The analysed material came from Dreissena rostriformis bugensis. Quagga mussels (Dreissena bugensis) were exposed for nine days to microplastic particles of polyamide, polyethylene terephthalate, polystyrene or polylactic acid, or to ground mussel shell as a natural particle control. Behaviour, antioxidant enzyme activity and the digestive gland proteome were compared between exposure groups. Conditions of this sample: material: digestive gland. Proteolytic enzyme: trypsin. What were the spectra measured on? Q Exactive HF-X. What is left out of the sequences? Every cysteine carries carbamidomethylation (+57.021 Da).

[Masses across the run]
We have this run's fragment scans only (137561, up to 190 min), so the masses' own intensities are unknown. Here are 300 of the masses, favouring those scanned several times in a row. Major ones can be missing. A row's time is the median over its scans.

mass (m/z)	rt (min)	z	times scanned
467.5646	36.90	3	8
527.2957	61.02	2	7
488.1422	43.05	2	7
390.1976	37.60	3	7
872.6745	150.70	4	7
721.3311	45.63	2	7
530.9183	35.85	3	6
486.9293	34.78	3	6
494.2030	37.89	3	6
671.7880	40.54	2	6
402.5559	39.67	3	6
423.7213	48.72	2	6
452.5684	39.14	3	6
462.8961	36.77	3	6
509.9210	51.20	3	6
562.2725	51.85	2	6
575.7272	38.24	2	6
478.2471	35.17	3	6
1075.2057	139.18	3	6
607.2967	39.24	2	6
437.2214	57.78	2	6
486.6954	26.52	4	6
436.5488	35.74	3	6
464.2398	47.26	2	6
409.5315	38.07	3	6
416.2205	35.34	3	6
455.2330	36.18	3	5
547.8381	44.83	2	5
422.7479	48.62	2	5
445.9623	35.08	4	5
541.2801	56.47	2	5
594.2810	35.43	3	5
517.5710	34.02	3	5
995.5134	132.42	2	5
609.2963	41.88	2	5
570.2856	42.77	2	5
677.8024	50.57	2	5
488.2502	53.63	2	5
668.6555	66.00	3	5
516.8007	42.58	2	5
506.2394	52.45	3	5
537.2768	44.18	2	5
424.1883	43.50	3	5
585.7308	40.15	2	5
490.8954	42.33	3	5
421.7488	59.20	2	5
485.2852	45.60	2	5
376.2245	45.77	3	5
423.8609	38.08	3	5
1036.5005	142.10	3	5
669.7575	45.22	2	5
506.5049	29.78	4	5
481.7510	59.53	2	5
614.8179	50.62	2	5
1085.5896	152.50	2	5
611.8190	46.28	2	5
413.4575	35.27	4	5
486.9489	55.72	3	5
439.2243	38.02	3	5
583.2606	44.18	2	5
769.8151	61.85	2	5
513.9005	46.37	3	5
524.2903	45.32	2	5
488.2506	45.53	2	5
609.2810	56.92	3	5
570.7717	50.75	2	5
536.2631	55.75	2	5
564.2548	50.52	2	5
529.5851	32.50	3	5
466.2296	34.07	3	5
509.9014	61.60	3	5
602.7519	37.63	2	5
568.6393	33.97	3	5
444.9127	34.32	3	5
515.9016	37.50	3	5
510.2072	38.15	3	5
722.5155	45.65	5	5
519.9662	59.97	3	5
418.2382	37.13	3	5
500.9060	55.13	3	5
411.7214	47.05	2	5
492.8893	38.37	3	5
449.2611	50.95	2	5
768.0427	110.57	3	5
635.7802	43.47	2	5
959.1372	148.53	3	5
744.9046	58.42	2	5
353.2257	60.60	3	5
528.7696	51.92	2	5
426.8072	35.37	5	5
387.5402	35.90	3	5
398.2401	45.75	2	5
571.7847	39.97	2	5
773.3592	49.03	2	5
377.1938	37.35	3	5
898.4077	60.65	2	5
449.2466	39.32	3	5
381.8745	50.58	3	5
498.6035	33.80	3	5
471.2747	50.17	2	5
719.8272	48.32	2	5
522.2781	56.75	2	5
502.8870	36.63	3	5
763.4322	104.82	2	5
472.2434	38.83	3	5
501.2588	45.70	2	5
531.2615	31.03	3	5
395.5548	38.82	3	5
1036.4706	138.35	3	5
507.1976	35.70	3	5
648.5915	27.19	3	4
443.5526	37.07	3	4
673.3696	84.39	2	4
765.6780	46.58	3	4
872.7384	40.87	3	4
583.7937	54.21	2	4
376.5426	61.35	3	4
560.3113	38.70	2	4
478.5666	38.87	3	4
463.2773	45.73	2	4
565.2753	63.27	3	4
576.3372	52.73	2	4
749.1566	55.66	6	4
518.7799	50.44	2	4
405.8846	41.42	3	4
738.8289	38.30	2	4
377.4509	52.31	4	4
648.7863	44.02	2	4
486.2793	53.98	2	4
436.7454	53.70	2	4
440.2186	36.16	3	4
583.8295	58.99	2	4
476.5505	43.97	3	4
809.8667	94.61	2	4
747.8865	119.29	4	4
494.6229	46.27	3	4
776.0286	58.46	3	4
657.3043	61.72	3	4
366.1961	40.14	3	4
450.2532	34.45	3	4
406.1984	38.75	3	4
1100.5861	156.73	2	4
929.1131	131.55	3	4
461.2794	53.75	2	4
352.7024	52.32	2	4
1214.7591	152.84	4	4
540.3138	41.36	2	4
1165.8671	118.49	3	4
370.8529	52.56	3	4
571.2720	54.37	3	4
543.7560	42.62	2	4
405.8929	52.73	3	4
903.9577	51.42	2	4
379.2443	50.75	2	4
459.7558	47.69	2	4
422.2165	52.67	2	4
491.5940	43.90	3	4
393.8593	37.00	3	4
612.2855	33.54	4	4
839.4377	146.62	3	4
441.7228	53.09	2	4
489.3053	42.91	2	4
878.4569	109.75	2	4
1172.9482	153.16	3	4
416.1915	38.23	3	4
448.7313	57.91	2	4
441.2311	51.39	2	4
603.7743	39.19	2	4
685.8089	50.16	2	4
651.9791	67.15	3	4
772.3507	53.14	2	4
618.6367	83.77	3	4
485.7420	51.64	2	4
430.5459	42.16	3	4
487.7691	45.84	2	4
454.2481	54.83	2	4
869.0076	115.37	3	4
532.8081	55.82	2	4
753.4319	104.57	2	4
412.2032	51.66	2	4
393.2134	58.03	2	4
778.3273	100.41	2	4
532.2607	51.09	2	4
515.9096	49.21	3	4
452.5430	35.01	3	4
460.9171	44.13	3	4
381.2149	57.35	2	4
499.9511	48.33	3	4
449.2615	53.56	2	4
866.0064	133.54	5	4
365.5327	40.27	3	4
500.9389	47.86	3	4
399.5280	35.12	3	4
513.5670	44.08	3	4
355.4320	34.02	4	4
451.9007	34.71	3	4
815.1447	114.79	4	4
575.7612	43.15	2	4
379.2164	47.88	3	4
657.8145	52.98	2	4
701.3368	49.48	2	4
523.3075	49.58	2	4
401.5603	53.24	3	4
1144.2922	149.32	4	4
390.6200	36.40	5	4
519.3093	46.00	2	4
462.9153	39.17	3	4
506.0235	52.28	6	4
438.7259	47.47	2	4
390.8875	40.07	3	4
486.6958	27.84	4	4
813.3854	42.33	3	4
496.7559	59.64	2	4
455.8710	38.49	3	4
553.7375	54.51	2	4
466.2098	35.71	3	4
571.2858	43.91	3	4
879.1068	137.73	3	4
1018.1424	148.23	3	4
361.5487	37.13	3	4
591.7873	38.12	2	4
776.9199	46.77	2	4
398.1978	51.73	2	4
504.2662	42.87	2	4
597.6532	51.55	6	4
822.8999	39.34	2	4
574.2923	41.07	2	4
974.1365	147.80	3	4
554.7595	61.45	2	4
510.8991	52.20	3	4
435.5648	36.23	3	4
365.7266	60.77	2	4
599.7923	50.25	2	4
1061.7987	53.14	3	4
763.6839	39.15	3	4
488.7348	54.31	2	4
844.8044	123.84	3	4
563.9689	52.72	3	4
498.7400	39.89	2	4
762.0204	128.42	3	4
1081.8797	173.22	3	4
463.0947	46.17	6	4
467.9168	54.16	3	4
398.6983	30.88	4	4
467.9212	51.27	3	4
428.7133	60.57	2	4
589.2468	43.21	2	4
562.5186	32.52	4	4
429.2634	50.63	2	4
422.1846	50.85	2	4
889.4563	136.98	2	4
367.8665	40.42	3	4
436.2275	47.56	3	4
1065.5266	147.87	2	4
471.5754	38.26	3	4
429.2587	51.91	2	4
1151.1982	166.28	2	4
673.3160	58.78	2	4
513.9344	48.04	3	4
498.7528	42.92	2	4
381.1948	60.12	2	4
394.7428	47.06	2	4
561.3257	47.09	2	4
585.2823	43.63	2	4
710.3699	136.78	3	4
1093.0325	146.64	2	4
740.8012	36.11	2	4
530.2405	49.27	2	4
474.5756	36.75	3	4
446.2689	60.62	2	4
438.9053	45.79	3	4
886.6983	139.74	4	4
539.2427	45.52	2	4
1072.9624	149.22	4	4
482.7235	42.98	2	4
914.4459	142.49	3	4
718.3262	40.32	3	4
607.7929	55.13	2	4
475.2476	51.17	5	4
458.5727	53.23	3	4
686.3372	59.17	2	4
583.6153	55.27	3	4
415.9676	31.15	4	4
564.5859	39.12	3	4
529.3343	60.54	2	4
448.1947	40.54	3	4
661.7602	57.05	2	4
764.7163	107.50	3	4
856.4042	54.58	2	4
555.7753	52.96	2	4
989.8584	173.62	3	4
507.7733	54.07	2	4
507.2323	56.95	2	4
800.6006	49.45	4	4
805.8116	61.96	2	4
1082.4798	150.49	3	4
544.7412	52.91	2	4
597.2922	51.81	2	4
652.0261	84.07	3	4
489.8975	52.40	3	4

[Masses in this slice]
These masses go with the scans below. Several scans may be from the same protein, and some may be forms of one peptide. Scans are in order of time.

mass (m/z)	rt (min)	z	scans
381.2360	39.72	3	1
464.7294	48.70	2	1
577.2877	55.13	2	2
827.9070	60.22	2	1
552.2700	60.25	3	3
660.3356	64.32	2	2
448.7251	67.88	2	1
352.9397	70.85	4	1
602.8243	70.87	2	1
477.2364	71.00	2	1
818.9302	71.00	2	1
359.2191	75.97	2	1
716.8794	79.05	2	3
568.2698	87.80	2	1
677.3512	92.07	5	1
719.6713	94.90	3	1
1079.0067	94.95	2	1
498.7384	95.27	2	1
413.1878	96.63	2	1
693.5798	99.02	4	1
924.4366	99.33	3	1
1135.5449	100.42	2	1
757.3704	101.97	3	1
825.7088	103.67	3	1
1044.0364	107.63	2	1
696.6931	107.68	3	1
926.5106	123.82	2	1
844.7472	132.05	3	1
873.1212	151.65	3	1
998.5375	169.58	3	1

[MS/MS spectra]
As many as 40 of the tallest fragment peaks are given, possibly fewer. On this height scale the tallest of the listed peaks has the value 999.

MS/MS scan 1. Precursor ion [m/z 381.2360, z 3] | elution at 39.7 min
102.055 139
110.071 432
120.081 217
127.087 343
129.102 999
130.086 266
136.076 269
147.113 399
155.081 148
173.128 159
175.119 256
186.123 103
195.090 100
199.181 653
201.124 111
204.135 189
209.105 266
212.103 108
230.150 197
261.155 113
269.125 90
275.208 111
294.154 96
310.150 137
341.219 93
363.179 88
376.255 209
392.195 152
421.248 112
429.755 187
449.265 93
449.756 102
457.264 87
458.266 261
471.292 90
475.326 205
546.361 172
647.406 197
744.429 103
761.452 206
Interpreted peaks:
y1+ +K: 147.113
y2+ +K: 275.208
y3+ +T: 376.255
y4+ +V: 475.326
y5+ +A: 546.361
y6+ +T: 647.406
y7+ +N: 761.452
y8++ +P: 429.755
y9++ +G: 458.266
y1-H2O+: 129.102
y1-NH3+: 130.086
y7-NH3+: 744.429
y9-H2O++: 449.265
y9-NH3++: 449.756
a2+: 199.181
internal-GPN: 269.125
Proposed peptide: LIGPNTAVTKK - high

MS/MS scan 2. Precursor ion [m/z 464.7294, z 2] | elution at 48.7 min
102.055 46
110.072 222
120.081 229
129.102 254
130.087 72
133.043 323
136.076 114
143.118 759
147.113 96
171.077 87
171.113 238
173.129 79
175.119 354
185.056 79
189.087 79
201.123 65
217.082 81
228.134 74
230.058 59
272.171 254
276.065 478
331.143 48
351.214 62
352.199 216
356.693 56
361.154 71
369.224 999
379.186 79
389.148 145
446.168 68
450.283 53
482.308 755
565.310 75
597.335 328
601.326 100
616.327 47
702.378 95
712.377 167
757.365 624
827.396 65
Interpreted peaks: none
Proposed peptide: not identified

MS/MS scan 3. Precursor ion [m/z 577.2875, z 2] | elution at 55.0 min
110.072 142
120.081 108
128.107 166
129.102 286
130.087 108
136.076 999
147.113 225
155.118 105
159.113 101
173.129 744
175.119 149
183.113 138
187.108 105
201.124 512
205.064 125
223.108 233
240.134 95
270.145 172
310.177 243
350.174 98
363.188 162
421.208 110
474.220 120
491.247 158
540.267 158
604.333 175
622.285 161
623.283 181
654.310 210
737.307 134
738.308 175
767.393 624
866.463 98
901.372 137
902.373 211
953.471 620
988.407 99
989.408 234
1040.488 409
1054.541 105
Interpreted peaks:
y1+ +K: 147.113
y2+ +Y: 310.177
y4+ +TE: 540.267
y5+ +N: 654.310
y6+ +L: 767.393
y9+ +SGE: 1040.488
b2+ +LS: 201.124
y1-H2O+: 129.102
y1-NH3+: 130.087
y3-H2O+: 421.208
b2-H2O+: 183.113
b3-H2O+: 240.134
a2+: 173.129
imm(Y): 136.076
Proposed peptide: LSGELNTEYK - high
Probably mixed in: VTSVYIQTDK, charge 2, m/z 577.31; its peaks: y3+ 363.188, y4+ 491.247, y5+ 604.333, y7+ 866.463, y9+ 1054.541

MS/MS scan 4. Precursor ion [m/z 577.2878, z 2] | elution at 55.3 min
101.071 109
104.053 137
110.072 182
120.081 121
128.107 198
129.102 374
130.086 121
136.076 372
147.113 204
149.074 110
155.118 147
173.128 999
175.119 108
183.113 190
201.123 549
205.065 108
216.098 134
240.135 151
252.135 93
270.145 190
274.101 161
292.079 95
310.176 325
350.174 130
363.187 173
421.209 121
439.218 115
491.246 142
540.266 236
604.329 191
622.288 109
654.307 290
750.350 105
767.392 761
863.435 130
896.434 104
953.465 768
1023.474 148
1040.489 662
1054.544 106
Same precursor as scan 3 and at about the same time. The peaks in common include scan 3's b2+, y1+, y2+, y4+, y5+, y6+ and y9+.
Interpreted peaks:
y1+ +K: 147.113
y2+ +Y: 310.176
y3+ +E: 439.218
y4+ +T: 540.266
y5+ +N: 654.307
y6+ +L: 767.392
y7+ +E: 896.434
y8+ +G: 953.465
y9+ +S: 1040.489
b2+ +LS: 201.123
y1-H2O+: 129.102
y1-NH3+: 130.086
y3-H2O+: 421.209
b2-H2O+: 183.113
b3-H2O+: 240.135
a2+: 173.128
internal-NT: 216.098
internal-SGE: 274.101
imm(Y): 136.076
Proposed peptide: LSGELNTEYK - high
Probably mixed in: VTSVYIQTDK, charge 2, m/z 577.31; its peaks: y3+ 363.187, y4+ 491.246, y5+ 604.329, y9+ 1054.544

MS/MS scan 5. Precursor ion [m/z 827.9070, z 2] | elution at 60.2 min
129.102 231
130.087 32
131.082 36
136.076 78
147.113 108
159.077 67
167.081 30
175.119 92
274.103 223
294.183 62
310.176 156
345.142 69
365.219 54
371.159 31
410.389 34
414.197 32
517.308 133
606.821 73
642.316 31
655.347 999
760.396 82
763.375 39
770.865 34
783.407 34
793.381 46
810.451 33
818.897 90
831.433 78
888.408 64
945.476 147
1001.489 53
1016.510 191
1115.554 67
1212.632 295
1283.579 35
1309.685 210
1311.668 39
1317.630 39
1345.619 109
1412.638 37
Interpreted peaks:
y1+ +K: 147.113
y2+ +Y: 310.176
y11+: 1309.685
y11++: 655.347
y13++ +TD: 763.375
b8+: 888.408
b9+ +L: 1001.489
b10+ +N: 1115.554
b12+ +TE: 1345.619
y1-H2O+: 129.102
y1-NH3+: 130.087
a12+: 1317.630
precursor-H2O++: 818.897
internal-SGE: 274.103
internal-NTE: 345.142
internal-GELN: 414.197
imm(Y): 136.076
Proposed peptide: ETDRLSGELNTEYK - fairly high

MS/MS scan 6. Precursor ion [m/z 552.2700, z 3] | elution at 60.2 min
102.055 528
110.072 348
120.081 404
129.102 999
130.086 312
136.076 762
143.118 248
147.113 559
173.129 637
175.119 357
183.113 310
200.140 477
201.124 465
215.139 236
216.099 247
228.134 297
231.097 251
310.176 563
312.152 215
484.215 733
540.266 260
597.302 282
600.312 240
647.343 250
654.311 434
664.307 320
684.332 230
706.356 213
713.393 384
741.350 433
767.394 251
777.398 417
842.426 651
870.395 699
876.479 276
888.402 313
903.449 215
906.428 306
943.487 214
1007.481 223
The same neutral mass as scan 5, at another charge and at about the same time. Shared peaks include that scan's b8+, y1+ and y2+.
Interpreted peaks:
y1+ +K: 147.113
y2+ +Y: 310.176
y4+ +TE: 540.266
y5+ +N: 654.311
y6+ +L: 767.394
b2+ +ET: 231.097
b8+: 888.402
y1-H2O+: 129.102
y1-NH3+: 130.086
b4-H2O+: 484.215
b5-H2O+: 597.302
b6-H2O+: 684.332
b7-H2O+: 741.350
b8-H2O+: 870.395
b12-H2O++: 664.307
a1+: 102.055
internal-LS-CO: 173.129
internal-LS-H2O: 183.113
internal-LN-CO: 200.140
internal-LS: 201.124
internal-NT: 216.099
internal-LN: 228.134
imm(Y): 136.076
Proposed peptide: ETDRLSGELNTEYK - fairly high

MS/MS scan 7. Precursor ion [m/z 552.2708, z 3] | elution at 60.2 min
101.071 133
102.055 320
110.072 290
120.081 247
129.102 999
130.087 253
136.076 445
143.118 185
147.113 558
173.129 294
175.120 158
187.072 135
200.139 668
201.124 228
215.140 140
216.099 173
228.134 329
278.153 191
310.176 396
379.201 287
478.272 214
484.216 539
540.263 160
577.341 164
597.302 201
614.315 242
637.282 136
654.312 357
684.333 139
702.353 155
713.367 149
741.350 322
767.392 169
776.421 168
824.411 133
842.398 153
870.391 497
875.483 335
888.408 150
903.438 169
Same precursor as scan 6 and at about the same time. Shared peaks include that scan's b8+, y1+, y2+, y4+, y5+ and y6+.
Interpreted peaks:
y1+ +K: 147.113
y2+ +Y: 310.176
y4+ +TE: 540.263
y5+ +N: 654.312
y6+ +L: 767.392
b8+: 888.408
y1-H2O+: 129.102
y1-NH3+: 130.087
y5-NH3+: 637.282
b4-H2O+: 484.216
b5-H2O+: 597.302
b6-H2O+: 684.333
b7-H2O+: 741.350
b8-H2O+: 870.391
a1+: 102.055
internal-LS-CO: 173.129
internal-GE: 187.072
internal-LN-CO: 200.139
internal-LS: 201.124
internal-NT: 216.099
internal-LN: 228.134
imm(Y): 136.076
Proposed peptide: ETDRLSGELNTEYK - fairly high

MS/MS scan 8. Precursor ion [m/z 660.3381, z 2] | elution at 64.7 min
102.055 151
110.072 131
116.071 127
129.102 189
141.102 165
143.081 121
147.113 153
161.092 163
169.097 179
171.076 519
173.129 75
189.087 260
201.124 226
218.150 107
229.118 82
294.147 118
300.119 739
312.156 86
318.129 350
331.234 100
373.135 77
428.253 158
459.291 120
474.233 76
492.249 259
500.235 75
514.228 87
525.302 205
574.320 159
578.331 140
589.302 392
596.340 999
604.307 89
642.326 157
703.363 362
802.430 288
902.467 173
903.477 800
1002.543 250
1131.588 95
Interpreted peaks:
y1+ +K: 147.113
y2+ +A: 218.150
y3+ +L: 331.234
y4+ +Q: 459.291
y5+ +D: 574.320
y6+ +E: 703.363
y7+ +V: 802.430
y8+ +T: 903.477
y9+ +V: 1002.543
y10+ +E: 1131.588
b2+ +ST: 189.087
b3+ +E: 318.129
y1-H2O+: 129.102
y2-NH3+: 201.124
b2-H2O+: 171.076
b3-H2O+: 300.119
b5-H2O+: 500.235
a2+: 161.092
internal-EV: 229.118
internal-EDQ: 373.135
imm(E): 102.055
Proposed peptide: STEVTVEDQLAK - high

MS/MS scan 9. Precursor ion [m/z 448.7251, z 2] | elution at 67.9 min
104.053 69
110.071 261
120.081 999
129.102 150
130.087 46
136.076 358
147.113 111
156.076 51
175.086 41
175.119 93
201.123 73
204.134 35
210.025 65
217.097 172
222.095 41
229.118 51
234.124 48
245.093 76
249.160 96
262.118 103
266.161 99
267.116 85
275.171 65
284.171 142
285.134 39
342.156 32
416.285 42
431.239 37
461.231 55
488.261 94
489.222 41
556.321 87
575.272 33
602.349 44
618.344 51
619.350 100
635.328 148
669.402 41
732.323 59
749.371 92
Interpreted peaks:
y1+ +K: 147.113
y2+ +H: 284.171
y3+ +F: 431.239
y4+ +G: 488.261
y5+ +F: 635.328
y6+ +N: 749.371
b2+ +FN: 262.118
y1-H2O+: 129.102
y1-NH3+: 130.087
y2-H2O+: 266.161
b2-NH3+: 245.093
b6-H2O+: 732.323
a2+: 234.124
internal-FH: 285.134
internal-GFH: 342.156
internal-FGFH: 489.222
imm(H): 110.071
imm(F): 120.081
Proposed peptide: FNFGFHK - high

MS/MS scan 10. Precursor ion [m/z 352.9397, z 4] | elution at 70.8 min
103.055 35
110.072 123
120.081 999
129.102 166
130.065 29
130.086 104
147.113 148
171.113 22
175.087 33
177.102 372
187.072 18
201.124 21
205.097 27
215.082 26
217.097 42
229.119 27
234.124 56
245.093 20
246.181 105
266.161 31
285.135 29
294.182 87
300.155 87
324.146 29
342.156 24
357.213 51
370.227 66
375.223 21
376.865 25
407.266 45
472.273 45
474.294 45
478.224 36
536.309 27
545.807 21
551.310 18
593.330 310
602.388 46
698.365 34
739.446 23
Interpreted peaks:
y1+ +K: 147.113
y2+ +V: 246.181
y3+ +E: 375.223
y4+ +V: 474.294
y5+ +K: 602.388
y6+ +H: 739.446
y6++: 370.227
y8++ +GF: 472.273
y9++ +F: 545.807
b2+ +GF: 205.097
y1-H2O+: 129.102
y1-NH3+: 130.086
y3-H2O+: 357.213
a2+: 177.102
internal-VE-CO: 201.124
internal-VE: 229.119
internal-HK: 266.161
internal-FH: 285.135
internal-GFH: 342.156
imm(H): 110.072
imm(F): 120.081
Proposed peptide: GFNFGFHKVEVK - high

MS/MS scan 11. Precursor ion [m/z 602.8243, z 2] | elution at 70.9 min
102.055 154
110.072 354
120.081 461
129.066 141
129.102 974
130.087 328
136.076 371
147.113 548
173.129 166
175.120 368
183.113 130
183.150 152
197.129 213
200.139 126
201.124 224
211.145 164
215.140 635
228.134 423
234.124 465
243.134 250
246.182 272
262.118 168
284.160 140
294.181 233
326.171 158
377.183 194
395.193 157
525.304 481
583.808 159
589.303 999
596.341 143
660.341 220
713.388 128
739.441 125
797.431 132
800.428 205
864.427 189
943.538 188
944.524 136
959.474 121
Against scan 10, this peptide measures about 204.10 Da lighter. Recurring here: that scan's y1+, y2+ and y6+.
Interpreted peaks:
y1+ +K: 147.113
y2+ +V: 246.182
y6+: 739.441
y8+ +GF: 943.538
b2+ +NF: 262.118
b8+: 959.474
y1-H2O+: 129.102
y1-NH3+: 130.087
a2+: 234.124
imm(E): 102.055
imm(H): 110.072
imm(F): 120.081
Proposed peptide: NFGFHKVEVK - medium

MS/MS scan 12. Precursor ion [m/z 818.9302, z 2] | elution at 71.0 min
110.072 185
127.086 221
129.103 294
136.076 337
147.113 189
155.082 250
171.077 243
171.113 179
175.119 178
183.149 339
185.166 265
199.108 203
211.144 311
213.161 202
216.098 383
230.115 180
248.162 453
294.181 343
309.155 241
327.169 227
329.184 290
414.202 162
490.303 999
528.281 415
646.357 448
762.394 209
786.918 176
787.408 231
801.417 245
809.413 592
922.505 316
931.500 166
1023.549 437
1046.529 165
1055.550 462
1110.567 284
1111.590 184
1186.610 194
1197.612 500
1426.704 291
Interpreted peaks:
y1+ +K: 147.113
y2+ +T: 248.162
y6+: 646.357
y7+ +Y: 809.413
y8+ +L: 922.505
y9+ +T: 1023.549
y10+ +S: 1110.567
y11+ +S: 1197.612
y13+ +TQ: 1426.704
y14++ +P: 762.394
b2+ +LP: 211.144
y1-H2O+: 129.103
b3-H2O+: 294.181
a2+: 183.149
internal-PT-CO: 171.113
internal-PT: 199.108
internal-QS: 216.098
internal-TQ: 230.115
internal-PTQ-H2O: 309.155
internal-PTQ: 327.169
internal-NIT: 329.184
internal-PTQS: 414.202
imm(Y): 136.076
Proposed peptide: LPTQSSTLYGNNITK - high

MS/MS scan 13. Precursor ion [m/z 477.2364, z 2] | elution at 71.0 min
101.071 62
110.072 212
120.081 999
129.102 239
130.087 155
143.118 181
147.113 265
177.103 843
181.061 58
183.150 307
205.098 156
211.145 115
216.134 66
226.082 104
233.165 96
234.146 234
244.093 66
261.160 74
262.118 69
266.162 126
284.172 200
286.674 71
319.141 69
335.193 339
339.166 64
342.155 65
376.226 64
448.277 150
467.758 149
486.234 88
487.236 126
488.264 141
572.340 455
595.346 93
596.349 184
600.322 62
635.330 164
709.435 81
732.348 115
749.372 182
Relative to scan 9, the neutral mass is about 57.02 Da heavier. Shared peaks include scan 9's y1+, y2+, y4+, y5+ and y6+. Moved by the same mass: scan 9's b2+ to 319.141 (b3+ here).
Interpreted peaks:
y1+ +K: 147.113
y2+ +H: 284.172
y4+ +GF: 488.264
y5+ +F: 635.330
y6+ +N: 749.372
b2+ +GF: 205.098
b3+ +N: 319.141
y1-H2O+: 129.102
y1-NH3+: 130.087
y2-H2O+: 266.162
y6-NH3+: 732.348
a2+: 177.103
internal-FN: 262.118
internal-GFH: 342.155
imm(H): 110.072
imm(F): 120.081
Proposed peptide: GFNFGFHK - high

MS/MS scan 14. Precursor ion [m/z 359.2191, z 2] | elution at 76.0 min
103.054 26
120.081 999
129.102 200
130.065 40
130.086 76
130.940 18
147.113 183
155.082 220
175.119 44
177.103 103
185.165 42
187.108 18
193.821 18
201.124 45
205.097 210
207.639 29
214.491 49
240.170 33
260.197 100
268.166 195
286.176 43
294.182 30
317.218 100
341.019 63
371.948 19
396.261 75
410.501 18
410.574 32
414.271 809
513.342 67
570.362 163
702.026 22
Interpreted peaks:
y1+ +K: 147.113
y2+ +L: 260.197
y3+ +G: 317.218
y4+ +P: 414.271
y4++: 207.639
y5+ +V: 513.342
y6+ +G: 570.362
b2+ +FG: 205.097
y1-H2O+: 129.102
y1-NH3+: 130.086
y4-H2O+: 396.261
a2+: 177.103
internal-PG: 155.082
internal-PGL: 268.166
imm(F): 120.081
Proposed peptide: FGVPGLK - high

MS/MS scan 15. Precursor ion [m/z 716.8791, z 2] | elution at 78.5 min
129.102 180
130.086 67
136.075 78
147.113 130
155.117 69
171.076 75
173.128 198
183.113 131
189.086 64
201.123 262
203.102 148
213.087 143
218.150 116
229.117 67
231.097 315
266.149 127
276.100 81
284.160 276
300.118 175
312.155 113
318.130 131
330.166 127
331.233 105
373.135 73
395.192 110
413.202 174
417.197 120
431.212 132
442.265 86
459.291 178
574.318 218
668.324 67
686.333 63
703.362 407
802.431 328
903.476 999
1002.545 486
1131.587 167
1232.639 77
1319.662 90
Against scan 8, the neutral mass is about 113.08 Da heavier. Shared peaks include that scan's y3+, y4+, y5+, y6+, y7+, y8+, y9+ and y10+. Shifted by that mass: scan 8's b3+ to 431.212 (b4+ here).
Interpreted peaks:
y1+ +K: 147.113
y2+ +A: 218.150
y3+ +L: 331.233
y4+ +Q: 459.291
y5+ +D: 574.318
y6+ +E: 703.362
y7+ +V: 802.431
y8+ +T: 903.476
y9+ +V: 1002.545
y10+ +E: 1131.587
y11+ +T: 1232.639
y12+ +S: 1319.662
b2+ +LS: 201.123
b4+ +TE: 431.212
y1-H2O+: 129.102
y1-NH3+: 130.086
y4-NH3+: 442.265
y6-NH3+: 686.333
b2-H2O+: 183.113
b3-H2O+: 284.160
b4-H2O+: 413.202
a2+: 173.128
internal-ST-H2O: 171.076
internal-ST: 189.086
internal-TE-CO: 203.102
internal-TE-H2O: 213.087
internal-EV: 229.117
internal-TE: 231.097
internal-STE-H2O: 300.118
internal-TEV-H2O: 312.155
internal-STE: 318.130
internal-TEV: 330.166
internal-EDQ: 373.135
internal-STEV: 417.197
Proposed peptide: LSTEVTVEDQLAK - high

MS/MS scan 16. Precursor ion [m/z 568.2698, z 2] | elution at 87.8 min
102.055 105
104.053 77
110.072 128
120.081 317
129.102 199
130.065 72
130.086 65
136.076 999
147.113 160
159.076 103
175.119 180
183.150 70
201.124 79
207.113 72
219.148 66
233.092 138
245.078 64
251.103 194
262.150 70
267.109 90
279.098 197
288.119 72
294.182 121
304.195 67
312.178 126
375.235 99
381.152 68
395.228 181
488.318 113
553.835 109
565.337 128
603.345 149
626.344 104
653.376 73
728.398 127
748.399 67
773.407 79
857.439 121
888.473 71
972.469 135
Interpreted peaks:
y1+ +K: 147.113
y2+ +F: 294.182
y3+ +T: 395.228
y5+ +GL: 565.337
y6+ +Y: 728.398
y7+ +E: 857.439
y8+ +D: 972.469
b2+ +YD: 279.098
y1-H2O+: 129.102
y1-NH3+: 130.086
a2+: 251.103
internal-DE: 245.078
imm(E): 102.055
imm(F): 120.081
imm(Y): 136.076
Proposed peptide: YDEYGLTFK - high

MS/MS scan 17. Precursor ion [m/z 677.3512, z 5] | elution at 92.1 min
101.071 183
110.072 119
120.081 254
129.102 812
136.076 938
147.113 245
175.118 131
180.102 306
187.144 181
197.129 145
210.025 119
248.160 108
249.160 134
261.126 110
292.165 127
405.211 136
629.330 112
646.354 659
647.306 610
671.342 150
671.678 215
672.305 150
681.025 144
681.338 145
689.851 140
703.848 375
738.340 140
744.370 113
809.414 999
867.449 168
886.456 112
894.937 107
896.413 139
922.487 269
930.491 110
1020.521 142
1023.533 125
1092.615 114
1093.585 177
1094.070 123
Interpreted peaks:
y1+ +K: 147.113
y2+ +T: 248.160
y6+: 646.354
y7+ +Y: 809.414
y7++: 405.211
b2+ +YK: 292.165
y1-H2O+: 129.102
y6-NH3+: 629.330
imm(H): 110.072
imm(Y): 136.076
Proposed peptide: YKDVVHIGYTDLPSRLPTQ[Deamidated]SSTLYGNNITK as its M+1 isotope - low; YKDVVHIGYTDLPSRLPTQSSTLYGNNITK as its M+2 isotope - very low
The extra dalton could be deamidation or an isotope peak.

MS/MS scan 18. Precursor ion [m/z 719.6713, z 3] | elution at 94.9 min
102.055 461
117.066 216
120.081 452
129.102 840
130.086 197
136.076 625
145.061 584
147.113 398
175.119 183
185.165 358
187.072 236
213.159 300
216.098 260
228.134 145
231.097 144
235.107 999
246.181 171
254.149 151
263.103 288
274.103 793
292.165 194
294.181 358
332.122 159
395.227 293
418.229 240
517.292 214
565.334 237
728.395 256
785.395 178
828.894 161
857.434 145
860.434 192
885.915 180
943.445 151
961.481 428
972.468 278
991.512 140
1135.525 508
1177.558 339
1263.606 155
Relative to scan 16, the neutral mass is about 1021.47 Da heavier. Shared peaks include scan 16's y1+, y2+, y3+, y5+, y6+, y7+ and y8+.
Interpreted peaks:
y1+ +K: 147.113
y2+ +F: 294.181
y3+ +T: 395.227
y5+ +GL: 565.334
y6+ +Y: 728.395
y7+ +E: 857.434
y8+ +D: 972.468
y9+ +Y: 1135.525
y10+ +K: 1263.606
y13++ +TEY: 828.894
y14++ +N: 885.915
b2+ +SG: 145.061
b3+ +E: 274.103
y1-H2O+: 129.102
y1-NH3+: 130.086
a2+: 117.066
internal-GE: 187.072
internal-NT: 216.098
internal-LN: 228.134
internal-TE: 231.097
internal-YK: 292.165
imm(E): 102.055
imm(F): 120.081
imm(Y): 136.076
Proposed peptide: SGELNTEYKYDEYGLTFK - high

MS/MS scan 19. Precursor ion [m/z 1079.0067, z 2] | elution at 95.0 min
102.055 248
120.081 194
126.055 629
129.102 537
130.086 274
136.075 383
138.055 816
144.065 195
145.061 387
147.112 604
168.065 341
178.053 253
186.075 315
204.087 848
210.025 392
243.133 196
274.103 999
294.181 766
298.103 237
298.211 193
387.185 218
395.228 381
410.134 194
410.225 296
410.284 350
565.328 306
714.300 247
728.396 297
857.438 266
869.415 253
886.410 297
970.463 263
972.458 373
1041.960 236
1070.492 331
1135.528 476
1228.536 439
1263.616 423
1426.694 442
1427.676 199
The same neutral mass as scan 18, at another charge and at about the same time. The peaks in common include scan 18's y2+, y3+, y5+, y6+, y7+, y8+, y9+ and y10+.
Interpreted peaks:
y1+ +K: 147.112
y2+ +F: 294.181
y3+ +T: 395.228
y5+ +GL: 565.328
y6+ +Y: 728.396
y7+ +E: 857.438
y8+ +D: 972.458
y9+ +Y: 1135.528
y10+ +K: 1263.616
y11+ +Y: 1426.694
b2+ +SG: 145.061
b3+ +E: 274.103
b4+ +L: 387.185
y1-H2O+: 129.102
y1-NH3+: 130.086
b7-NH3+: 714.300
precursor-NH3++: 1070.492
internal-EL: 243.133
imm(E): 102.055
imm(F): 120.081
imm(Y): 136.075
Proposed peptide: SGELNTEYKYDEYGLTFK - high

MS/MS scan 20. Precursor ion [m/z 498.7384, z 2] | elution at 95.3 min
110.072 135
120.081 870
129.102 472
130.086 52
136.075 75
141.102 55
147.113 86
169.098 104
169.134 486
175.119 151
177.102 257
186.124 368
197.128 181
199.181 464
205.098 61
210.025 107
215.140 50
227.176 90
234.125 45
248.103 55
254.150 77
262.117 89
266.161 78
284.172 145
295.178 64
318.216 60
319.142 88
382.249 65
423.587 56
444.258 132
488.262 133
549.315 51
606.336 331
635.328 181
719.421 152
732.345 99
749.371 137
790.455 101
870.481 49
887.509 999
Compared with scan 13, this peptide measures about 43.00 Da heavier. Shared peaks include that scan's y1+, y2+, y4+, y5+ and y6+. Shifted by that mass: scan 13's b2+ to 248.103.
Interpreted peaks:
y1+ +K: 147.113
y2+ +H: 284.172
y4+ +GF: 488.262
y5+ +F: 635.328
y6+ +N: 749.371
b2+ +[Carbamyl]-GF: 248.103
y1-H2O+: 129.102
y1-NH3+: 130.086
y2-H2O+: 266.161
y6-NH3+: 732.345
internal-NFG: 319.142
imm(H): 110.072
imm(F): 120.081
Proposed peptide: [Carbamyl]-GFNFGFHK - medium

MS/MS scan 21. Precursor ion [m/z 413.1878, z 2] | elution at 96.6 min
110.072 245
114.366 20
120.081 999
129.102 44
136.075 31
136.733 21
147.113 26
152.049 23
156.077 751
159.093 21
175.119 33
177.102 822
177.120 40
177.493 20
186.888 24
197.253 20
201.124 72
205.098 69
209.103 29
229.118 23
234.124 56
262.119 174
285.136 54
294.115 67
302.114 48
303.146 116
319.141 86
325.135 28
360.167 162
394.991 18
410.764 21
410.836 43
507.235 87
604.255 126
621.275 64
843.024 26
Compared with scan 13, this peptide measures about 128.10 Da lighter. The peaks in common include that scan's b2+ and b3+. Moved by the same mass: scan 13's y2+ to 156.077 (y1+ here), y4+ to 360.167 (y3+ here), y5+ to 507.235 (y4+ here), y6+ to 621.275 (y5+ here).
Interpreted peaks:
y1+ +H: 156.077
y2+ +F: 303.146
y3+ +G: 360.167
y4+ +F: 507.235
y5+ +N: 621.275
b2+ +GF: 205.098
b3+ +N: 319.141
y2-H2O+: 285.136
y5-NH3+: 604.255
b3-NH3+: 302.114
a2+: 177.102
internal-FN-CO: 234.124
internal-FN: 262.119
imm(H): 110.072
imm(F): 120.081
Proposed peptide: GFNFGFH - high

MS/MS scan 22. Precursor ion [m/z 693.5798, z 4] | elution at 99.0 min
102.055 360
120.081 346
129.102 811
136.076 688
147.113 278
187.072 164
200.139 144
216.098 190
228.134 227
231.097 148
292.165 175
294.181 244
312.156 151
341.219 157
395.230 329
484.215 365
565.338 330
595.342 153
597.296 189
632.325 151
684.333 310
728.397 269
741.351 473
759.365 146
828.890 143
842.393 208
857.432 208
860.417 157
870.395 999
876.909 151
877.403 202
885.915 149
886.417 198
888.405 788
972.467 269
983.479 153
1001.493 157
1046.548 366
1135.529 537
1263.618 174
Compared with scan 19, this peptide measures about 614.29 Da heavier. Recurring here: scan 19's y2+, y3+, y5+, y6+, y7+, y8+, y9+ and y10+. Moved by the same mass: scan 19's b2+ to 759.365 (b7+ here), b3+ to 888.405 (b8+ here), b4+ to 1001.493 (b9+ here).
Interpreted peaks:
y1+ +K: 147.113
y2+ +F: 294.181
y3+ +T: 395.230
y5+ +GL: 565.338
y6+ +Y: 728.397
y7+ +E: 857.432
y8+ +D: 972.467
y9+ +Y: 1135.529
y10+ +K: 1263.618
y10++: 632.325
y13++ +TEY: 828.890
y14++ +N: 885.915
b2+ +ET: 231.097
b7+: 759.365
b8+ +E: 888.405
b9+ +L: 1001.493
y1-H2O+: 129.102
y14-H2O++: 876.909
y14-NH3++: 877.403
b4-H2O+: 484.215
b5-H2O+: 597.296
b6-H2O+: 684.333
b7-H2O+: 741.351
b8-H2O+: 870.395
b9-H2O+: 983.479
a1+: 102.055
internal-GE: 187.072
internal-LN-CO: 200.139
internal-NT: 216.098
internal-LN: 228.134
internal-YK: 292.165
imm(F): 120.081
imm(Y): 136.076
y14++ isotope: 886.417
Proposed peptide: ETDRLSGELNTEYKYDEYGLTFK - high

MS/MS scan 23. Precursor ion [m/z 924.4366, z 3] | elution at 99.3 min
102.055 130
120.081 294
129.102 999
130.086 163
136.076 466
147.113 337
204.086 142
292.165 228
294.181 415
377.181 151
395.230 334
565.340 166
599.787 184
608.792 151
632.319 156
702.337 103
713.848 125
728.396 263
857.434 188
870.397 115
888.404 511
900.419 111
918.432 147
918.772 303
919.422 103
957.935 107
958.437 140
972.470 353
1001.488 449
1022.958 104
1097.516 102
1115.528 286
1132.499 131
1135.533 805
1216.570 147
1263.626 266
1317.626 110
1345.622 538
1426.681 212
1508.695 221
The same neutral mass as scan 22, in a different charge state and at about the same time. Shared peaks include that scan's y3+, y5+, y6+, y7+, y8+, y9+, y10+ and y10++.
Interpreted peaks:
y1+ +K: 147.113
y2+ +F: 294.181
y3+ +T: 395.230
y5+ +GL: 565.340
y6+ +Y: 728.396
y7+ +E: 857.434
y8+ +D: 972.470
y9+ +Y: 1135.533
y10+ +K: 1263.626
y10++: 632.319
y11+ +Y: 1426.681
y11++: 713.848
b6+: 702.337
b8+ +GE: 888.404
b9+ +L: 1001.488
b10+ +N: 1115.528
b11+ +T: 1216.570
b11++: 608.792
b12+ +E: 1345.622
b13+ +Y: 1508.695
b15++ +KY: 900.419
b16++ +D: 957.935
b19++ +EYG: 1132.499
y1-H2O+: 129.102
y1-NH3+: 130.086
b8-H2O+: 870.397
b10-H2O+: 1097.516
b11-H2O++: 599.787
a1+: 102.055
a12+: 1317.626
precursor-H2O+++: 918.432
precursor-NH3+++: 918.772
internal-YK: 292.165
imm(F): 120.081
imm(Y): 136.076
b16++ isotope: 958.437
Proposed peptide: ETDRLSGELNTEYKYDEYGLTFK - high

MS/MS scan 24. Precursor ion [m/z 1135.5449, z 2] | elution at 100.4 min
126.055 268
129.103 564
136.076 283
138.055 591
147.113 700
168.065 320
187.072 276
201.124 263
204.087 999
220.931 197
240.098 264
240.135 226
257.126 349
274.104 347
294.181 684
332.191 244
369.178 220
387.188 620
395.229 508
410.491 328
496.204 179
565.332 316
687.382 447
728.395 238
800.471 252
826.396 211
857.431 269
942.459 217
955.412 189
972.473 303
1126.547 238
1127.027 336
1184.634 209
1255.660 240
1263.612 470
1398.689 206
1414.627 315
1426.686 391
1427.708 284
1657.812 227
Compared with scan 19, the neutral mass is about 113.08 Da heavier. The peaks in common include scan 19's y2+, y3+, y5+, y6+, y7+, y8+, y10+ and y11+. Moved by the same mass: that scan's b3+ to 387.188 (b4+ here).
Interpreted peaks:
y1+ +K: 147.113
y2+ +F: 294.181
y3+ +T: 395.229
y5+ +GL: 565.332
y6+ +Y: 728.395
y7+ +E: 857.431
y8+ +D: 972.473
y10+ +KY: 1263.612
y11+ +Y: 1426.686
y15++: 942.459
b2+ +LS: 201.124
b4+ +GE: 387.188
y1-H2O+: 129.103
b3-H2O+: 240.135
b4-H2O+: 369.178
b8-H2O+: 826.396
precursor-H2O++: 1126.547
precursor-NH3++: 1127.027
internal-GE: 187.072
internal-SGE: 274.104
imm(Y): 136.076
Proposed peptide: LSGELNTEYKYDEYGLTFK - high

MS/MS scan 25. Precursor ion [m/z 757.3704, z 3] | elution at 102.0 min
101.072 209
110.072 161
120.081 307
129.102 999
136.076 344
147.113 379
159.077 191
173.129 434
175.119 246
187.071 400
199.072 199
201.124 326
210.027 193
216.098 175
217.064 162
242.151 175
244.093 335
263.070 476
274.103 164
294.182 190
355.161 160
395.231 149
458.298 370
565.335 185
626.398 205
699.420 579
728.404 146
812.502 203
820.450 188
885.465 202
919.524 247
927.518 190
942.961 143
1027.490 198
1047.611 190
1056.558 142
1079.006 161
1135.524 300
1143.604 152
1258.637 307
Same neutral mass as scan 24, at another charge, but 2 min later. The peaks in common include scan 24's b2+, y1+, y2+, y3+, y5+ and y6+.
Interpreted peaks:
y1+ +K: 147.113
y2+ +F: 294.182
y3+ +T: 395.231
y5+ +GL: 565.335
y6+ +Y: 728.404
y9+ +YDE: 1135.524
y18++: 1079.006
b2+ +LS: 201.124
y1-H2O+: 129.102
a2+: 173.129
internal-SGE: 274.103
imm(F): 120.081
imm(Y): 136.076
Proposed peptide: LSGELNTEYKYDEYGLTFK - fairly high

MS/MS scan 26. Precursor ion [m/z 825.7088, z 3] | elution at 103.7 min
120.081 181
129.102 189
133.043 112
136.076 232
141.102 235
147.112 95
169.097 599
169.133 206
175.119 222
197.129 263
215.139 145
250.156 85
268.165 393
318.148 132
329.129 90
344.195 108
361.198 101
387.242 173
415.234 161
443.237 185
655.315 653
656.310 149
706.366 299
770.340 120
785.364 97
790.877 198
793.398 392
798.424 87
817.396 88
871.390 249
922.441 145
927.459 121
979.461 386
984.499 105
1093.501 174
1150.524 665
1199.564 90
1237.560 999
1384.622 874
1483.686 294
Interpreted peaks:
y1+ +R: 175.119
y4+ +GNP: 443.237
y6+ +PD: 655.315
y7+ +D: 770.340
y8+ +T: 871.390
y12+: 1199.564
b7+: 785.364
a2+: 215.139
imm(C(cam)): 133.043
imm(Y): 136.076
Proposed peptide: EIDADQLPACYGGTLTDPDGNPR - fairly high

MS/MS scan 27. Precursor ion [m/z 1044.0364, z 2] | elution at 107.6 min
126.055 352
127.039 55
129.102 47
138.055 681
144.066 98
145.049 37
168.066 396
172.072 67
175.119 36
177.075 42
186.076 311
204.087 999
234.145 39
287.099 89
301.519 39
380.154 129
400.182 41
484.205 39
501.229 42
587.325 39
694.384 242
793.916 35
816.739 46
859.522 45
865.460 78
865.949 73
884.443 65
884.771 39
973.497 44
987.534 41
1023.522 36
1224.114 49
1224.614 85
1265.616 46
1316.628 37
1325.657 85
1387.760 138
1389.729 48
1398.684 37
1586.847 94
Interpreted peaks:
y2+ +SK: 234.145
y8+: 859.522
y15+: 1586.847
y15++: 793.916
b2+ +NG: 172.072
b3+ +D: 287.099
b4+ +L: 400.182
b5+ +T: 501.229
y1-H2O+: 129.102
b5-NH3+: 484.205
Proposed peptide: NGDLTPSTNEQASVLNLVSK - fairly high

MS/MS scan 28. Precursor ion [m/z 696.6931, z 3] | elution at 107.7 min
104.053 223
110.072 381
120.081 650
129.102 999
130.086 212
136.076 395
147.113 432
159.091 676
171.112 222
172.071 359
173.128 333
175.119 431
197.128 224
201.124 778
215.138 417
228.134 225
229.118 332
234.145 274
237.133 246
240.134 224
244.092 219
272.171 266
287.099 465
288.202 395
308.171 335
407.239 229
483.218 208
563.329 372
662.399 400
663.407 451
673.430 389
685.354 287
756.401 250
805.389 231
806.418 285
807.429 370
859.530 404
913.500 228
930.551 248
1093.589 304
Interpreted peaks:
y1+ +K: 147.113
y2+ +S: 234.145
y6+: 673.430
y8+ +SV: 859.530
y9+ +A: 930.551
b2+ +NG: 172.071
b3+ +D: 287.099
y1-H2O+: 129.102
y1-NH3+: 130.086
y4-NH3++: 215.138
b5-H2O+: 483.218
Proposed peptide: NGDLTPSTNEQASVLNLVSK as its M+1 isotope - fairly high

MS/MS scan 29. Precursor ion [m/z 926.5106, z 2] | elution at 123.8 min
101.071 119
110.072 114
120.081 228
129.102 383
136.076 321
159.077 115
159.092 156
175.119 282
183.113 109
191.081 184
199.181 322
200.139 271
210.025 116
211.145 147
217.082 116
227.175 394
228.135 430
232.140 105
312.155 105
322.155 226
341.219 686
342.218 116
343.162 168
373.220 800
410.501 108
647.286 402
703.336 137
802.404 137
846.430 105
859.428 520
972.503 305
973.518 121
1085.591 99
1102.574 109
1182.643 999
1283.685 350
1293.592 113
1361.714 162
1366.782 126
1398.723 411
Interpreted peaks:
y1+ +R: 175.119
y3+ +PT: 373.220
y6+ +NTD: 703.336
y7+ +V: 802.404
y8+ +G: 859.428
y9+ +I: 972.503
y10+ +I: 1085.591
y11+ +P: 1182.643
y12+ +T: 1283.685
y13+ +D: 1398.723
b2+ +IL: 227.175
b3+ +N: 341.219
a2+: 199.181
internal-LN-CO: 200.139
internal-PI: 211.145
internal-DT: 217.082
internal-LN: 228.135
internal-NID: 343.162
Proposed peptide: ILNIDTPIIGVNTDPTR - high

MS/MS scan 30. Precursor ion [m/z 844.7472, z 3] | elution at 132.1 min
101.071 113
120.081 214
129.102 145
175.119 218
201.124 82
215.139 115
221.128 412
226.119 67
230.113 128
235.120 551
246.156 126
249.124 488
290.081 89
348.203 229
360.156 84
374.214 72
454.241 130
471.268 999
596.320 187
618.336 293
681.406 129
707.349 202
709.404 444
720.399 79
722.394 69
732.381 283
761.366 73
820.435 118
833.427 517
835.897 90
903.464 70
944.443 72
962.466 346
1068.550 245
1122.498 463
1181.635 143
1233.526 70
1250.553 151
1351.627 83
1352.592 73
Interpreted peaks:
y1+ +R: 175.119
y2+ +A: 246.156
y3+ +Q: 374.214
y4+ +P: 471.268
y5+ +F: 618.336
y6+ +N: 732.381
y7+ +T: 833.427
y8+ +E: 962.466
y9+ +C: 1122.498
y10+ +Q: 1250.553
b2+ +TF: 249.124
b5+ +IPH: 596.320
b6+ +I: 709.404
b9+ +PFD: 1068.550
b10+ +I: 1181.635
y4-NH3+: 454.241
y10-NH3+: 1233.526
a2+: 221.128
a6+: 681.406
internal-IT: 215.139
internal-PQ: 226.119
internal-TQ: 230.113
internal-PH: 235.120
internal-CE: 290.081
internal-IPH: 348.203
internal-PFD: 360.156
internal-PHIPFD: 707.349
imm(Q): 101.071
imm(F): 120.081
Proposed peptide: TFIPHIPFDITQCETNFPQAR - high

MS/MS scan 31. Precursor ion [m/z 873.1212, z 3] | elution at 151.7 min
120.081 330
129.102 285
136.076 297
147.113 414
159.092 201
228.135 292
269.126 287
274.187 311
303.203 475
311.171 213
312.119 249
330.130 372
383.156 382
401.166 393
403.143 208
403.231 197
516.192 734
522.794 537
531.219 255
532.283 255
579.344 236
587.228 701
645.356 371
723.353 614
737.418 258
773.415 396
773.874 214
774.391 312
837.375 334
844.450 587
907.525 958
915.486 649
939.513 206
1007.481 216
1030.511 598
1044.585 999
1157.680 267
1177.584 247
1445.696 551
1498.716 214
Interpreted peaks:
y2+ +VR: 274.187
y3+ +E: 403.231
y5+ +IE: 645.356
y6+ +Q: 773.415
y7+ +A: 844.450
y8+ +A: 915.486
y9+ +D: 1030.511
y10+ +F: 1177.584
y13+ +PGN: 1445.696
y13++: 723.353
y14++ +T: 773.874
b2+ +IN: 228.135
b3-H2O+: 311.171
b9-H2O+: 939.513
internal-PGN: 269.126
internal-PGNFD: 531.219
imm(F): 120.081
Proposed peptide: INTVLDSLTITPGNFDAAQIEEVR as its M+1 isotope - high

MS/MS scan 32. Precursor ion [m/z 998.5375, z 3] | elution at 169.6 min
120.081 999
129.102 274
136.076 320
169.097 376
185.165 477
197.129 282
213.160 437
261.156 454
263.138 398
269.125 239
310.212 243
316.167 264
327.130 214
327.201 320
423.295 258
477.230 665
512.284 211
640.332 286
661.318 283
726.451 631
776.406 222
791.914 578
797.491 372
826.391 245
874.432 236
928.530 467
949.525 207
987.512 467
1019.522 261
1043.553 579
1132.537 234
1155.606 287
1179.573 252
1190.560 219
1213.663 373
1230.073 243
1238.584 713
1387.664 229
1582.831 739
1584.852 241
Interpreted peaks:
y6+: 726.451
y7+ +A: 797.491
y8+ +M: 928.530
y9+ +D: 1043.553
y11+ +GI: 1213.663
y15+: 1582.831
y15++: 791.914
b7+: 640.332
b10+ +PVI: 949.525
internal-PGN: 269.125
internal-PVI: 310.212
internal-PVII: 423.295
imm(Y): 136.076
Proposed peptide: VADASPVPVIIYSVPGNTGIDMAPEVIIR - fairly high

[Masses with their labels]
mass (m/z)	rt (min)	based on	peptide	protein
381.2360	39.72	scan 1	LIGPNTAVTKK	4-hydroxy-2-oxoglutarate aldolase, mitochondrial (A0A9D4F269)
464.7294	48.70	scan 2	unknown	-
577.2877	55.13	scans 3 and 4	LSGELNTEYK	Voltage-dependent anion-selective channel protein 2 (A0A9D4DEK2)
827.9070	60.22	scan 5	ETDRLSGELNTEYK	Voltage-dependent anion-selective channel protein 2 (A0A9D4DEK2)
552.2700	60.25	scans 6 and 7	ETDRLSGELNTEYK	Voltage-dependent anion-selective channel protein 2 (A0A9D4DEK2)
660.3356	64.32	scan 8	STEVTVEDQLAK	Voltage-dependent anion-selective channel protein 2 (A0A9D4DEK2)
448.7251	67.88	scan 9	FNFGFHK	Voltage-dependent anion-selective channel protein 2 (A0A9D4DEK2)
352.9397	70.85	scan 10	GFNFGFHKVEVK	Voltage-dependent anion-selective channel protein 2 (A0A9D4DEK2)
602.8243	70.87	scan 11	NFGFHKVEVK (uncertain)	Voltage-dependent anion-selective channel protein 2 (A0A9D4DEK2), if the peptide is right
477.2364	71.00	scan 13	GFNFGFHK	Voltage-dependent anion-selective channel protein 2 (A0A9D4DEK2)
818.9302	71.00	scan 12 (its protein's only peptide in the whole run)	LPTQSSTLYGNNITK	proton-translocating NAD(P)(+) transhydrogenase (A0A9D4NHS1) (rests on one peptide)
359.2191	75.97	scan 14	FGVPGLK	4-hydroxy-2-oxoglutarate aldolase, mitochondrial (A0A9D4F269)
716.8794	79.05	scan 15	LSTEVTVEDQLAK	Voltage-dependent anion-selective channel protein 2 (A0A9D4DEK2)
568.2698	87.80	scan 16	YDEYGLTFK	Voltage-dependent anion-selective channel protein 2 (A0A9D4DEK2)
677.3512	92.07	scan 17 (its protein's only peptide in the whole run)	YKDVVHIGYTDLPSRLPTQ[Deamidated]SSTLYGNNITK as its M+1 isotope (only a guess)	proton-translocating NAD(P)(+) transhydrogenase (A0A9D4NHS1), if the peptide is right (rests on one peptide)
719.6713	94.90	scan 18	SGELNTEYKYDEYGLTFK	Voltage-dependent anion-selective channel protein 2 (A0A9D4DEK2)
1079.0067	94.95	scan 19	SGELNTEYKYDEYGLTFK	Voltage-dependent anion-selective channel protein 2 (A0A9D4DEK2)
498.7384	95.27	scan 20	[Carbamyl]-GFNFGFHK (uncertain)	Voltage-dependent anion-selective channel protein 2 (A0A9D4DEK2), if the peptide is right
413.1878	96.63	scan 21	GFNFGFH	Voltage-dependent anion-selective channel protein 2 (A0A9D4DEK2)
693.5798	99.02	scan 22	ETDRLSGELNTEYKYDEYGLTFK	Voltage-dependent anion-selective channel protein 2 (A0A9D4DEK2)
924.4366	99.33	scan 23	ETDRLSGELNTEYKYDEYGLTFK	Voltage-dependent anion-selective channel protein 2 (A0A9D4DEK2)
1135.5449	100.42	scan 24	LSGELNTEYKYDEYGLTFK	Voltage-dependent anion-selective channel protein 2 (A0A9D4DEK2)
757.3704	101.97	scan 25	LSGELNTEYKYDEYGLTFK	Voltage-dependent anion-selective channel protein 2 (A0A9D4DEK2)
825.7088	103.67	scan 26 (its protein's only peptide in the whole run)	EIDADQLPACYGGTLTDPDGNPR	SEC14-like protein 2 (A0A9D4MJP3) (rests on one peptide)
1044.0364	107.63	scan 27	NGDLTPSTNEQASVLNLVSK	DZF domain-containing protein (A0A9D4H274)
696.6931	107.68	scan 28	NGDLTPSTNEQASVLNLVSK as its M+1 isotope	DZF domain-containing protein (A0A9D4H274)
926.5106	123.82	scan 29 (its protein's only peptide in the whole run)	ILNIDTPIIGVNTDPTR	NAD kinase 2, mitochondrial (A0A9D3YCL3) (rests on one peptide)
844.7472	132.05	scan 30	TFIPHIPFDITQCETNFPQAR	DZF domain-containing protein (A0A9D4H274)
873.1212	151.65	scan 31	INTVLDSLTITPGNFDAAQIEEVR as its M+1 isotope	DZF domain-containing protein (A0A9D4H274)
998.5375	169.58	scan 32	VADASPVPVIIYSVPGNTGIDMAPEVIIR	4-hydroxy-2-oxoglutarate aldolase, mitochondrial (A0A9D4F269)

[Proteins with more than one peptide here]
- Scans 1, 14 and 32: 3 peptides of 4-hydroxy-2-oxoglutarate aldolase, mitochondrial (DPMN_167859, A0A9D4F269, Dreissena polymorpha). These scans cover residues 13-41 and 128-145 of its 183 residues.
- Scans 3, 4, 5, 6, 7, 8, 9, 10, 13, 15, 16, 18, 19, 21, 22, 23, 24 and 25: 12 peptides of Voltage-dependent anion-selective channel protein 2 (DPMN_181893, A0A9D4DEK2, Dreissena polymorpha). These scans cover residues 20-31, 49-71 and 80-92 of its 280 residues. Scans 11 and 20 may belong here too.
- Scans 27, 28, 30 and 31: 3 peptides of DZF domain-containing protein (DPMN_130003, A0A9D4H274, Dreissena polymorpha). These scans cover residues 51-71 and 87-130 of its 413 residues.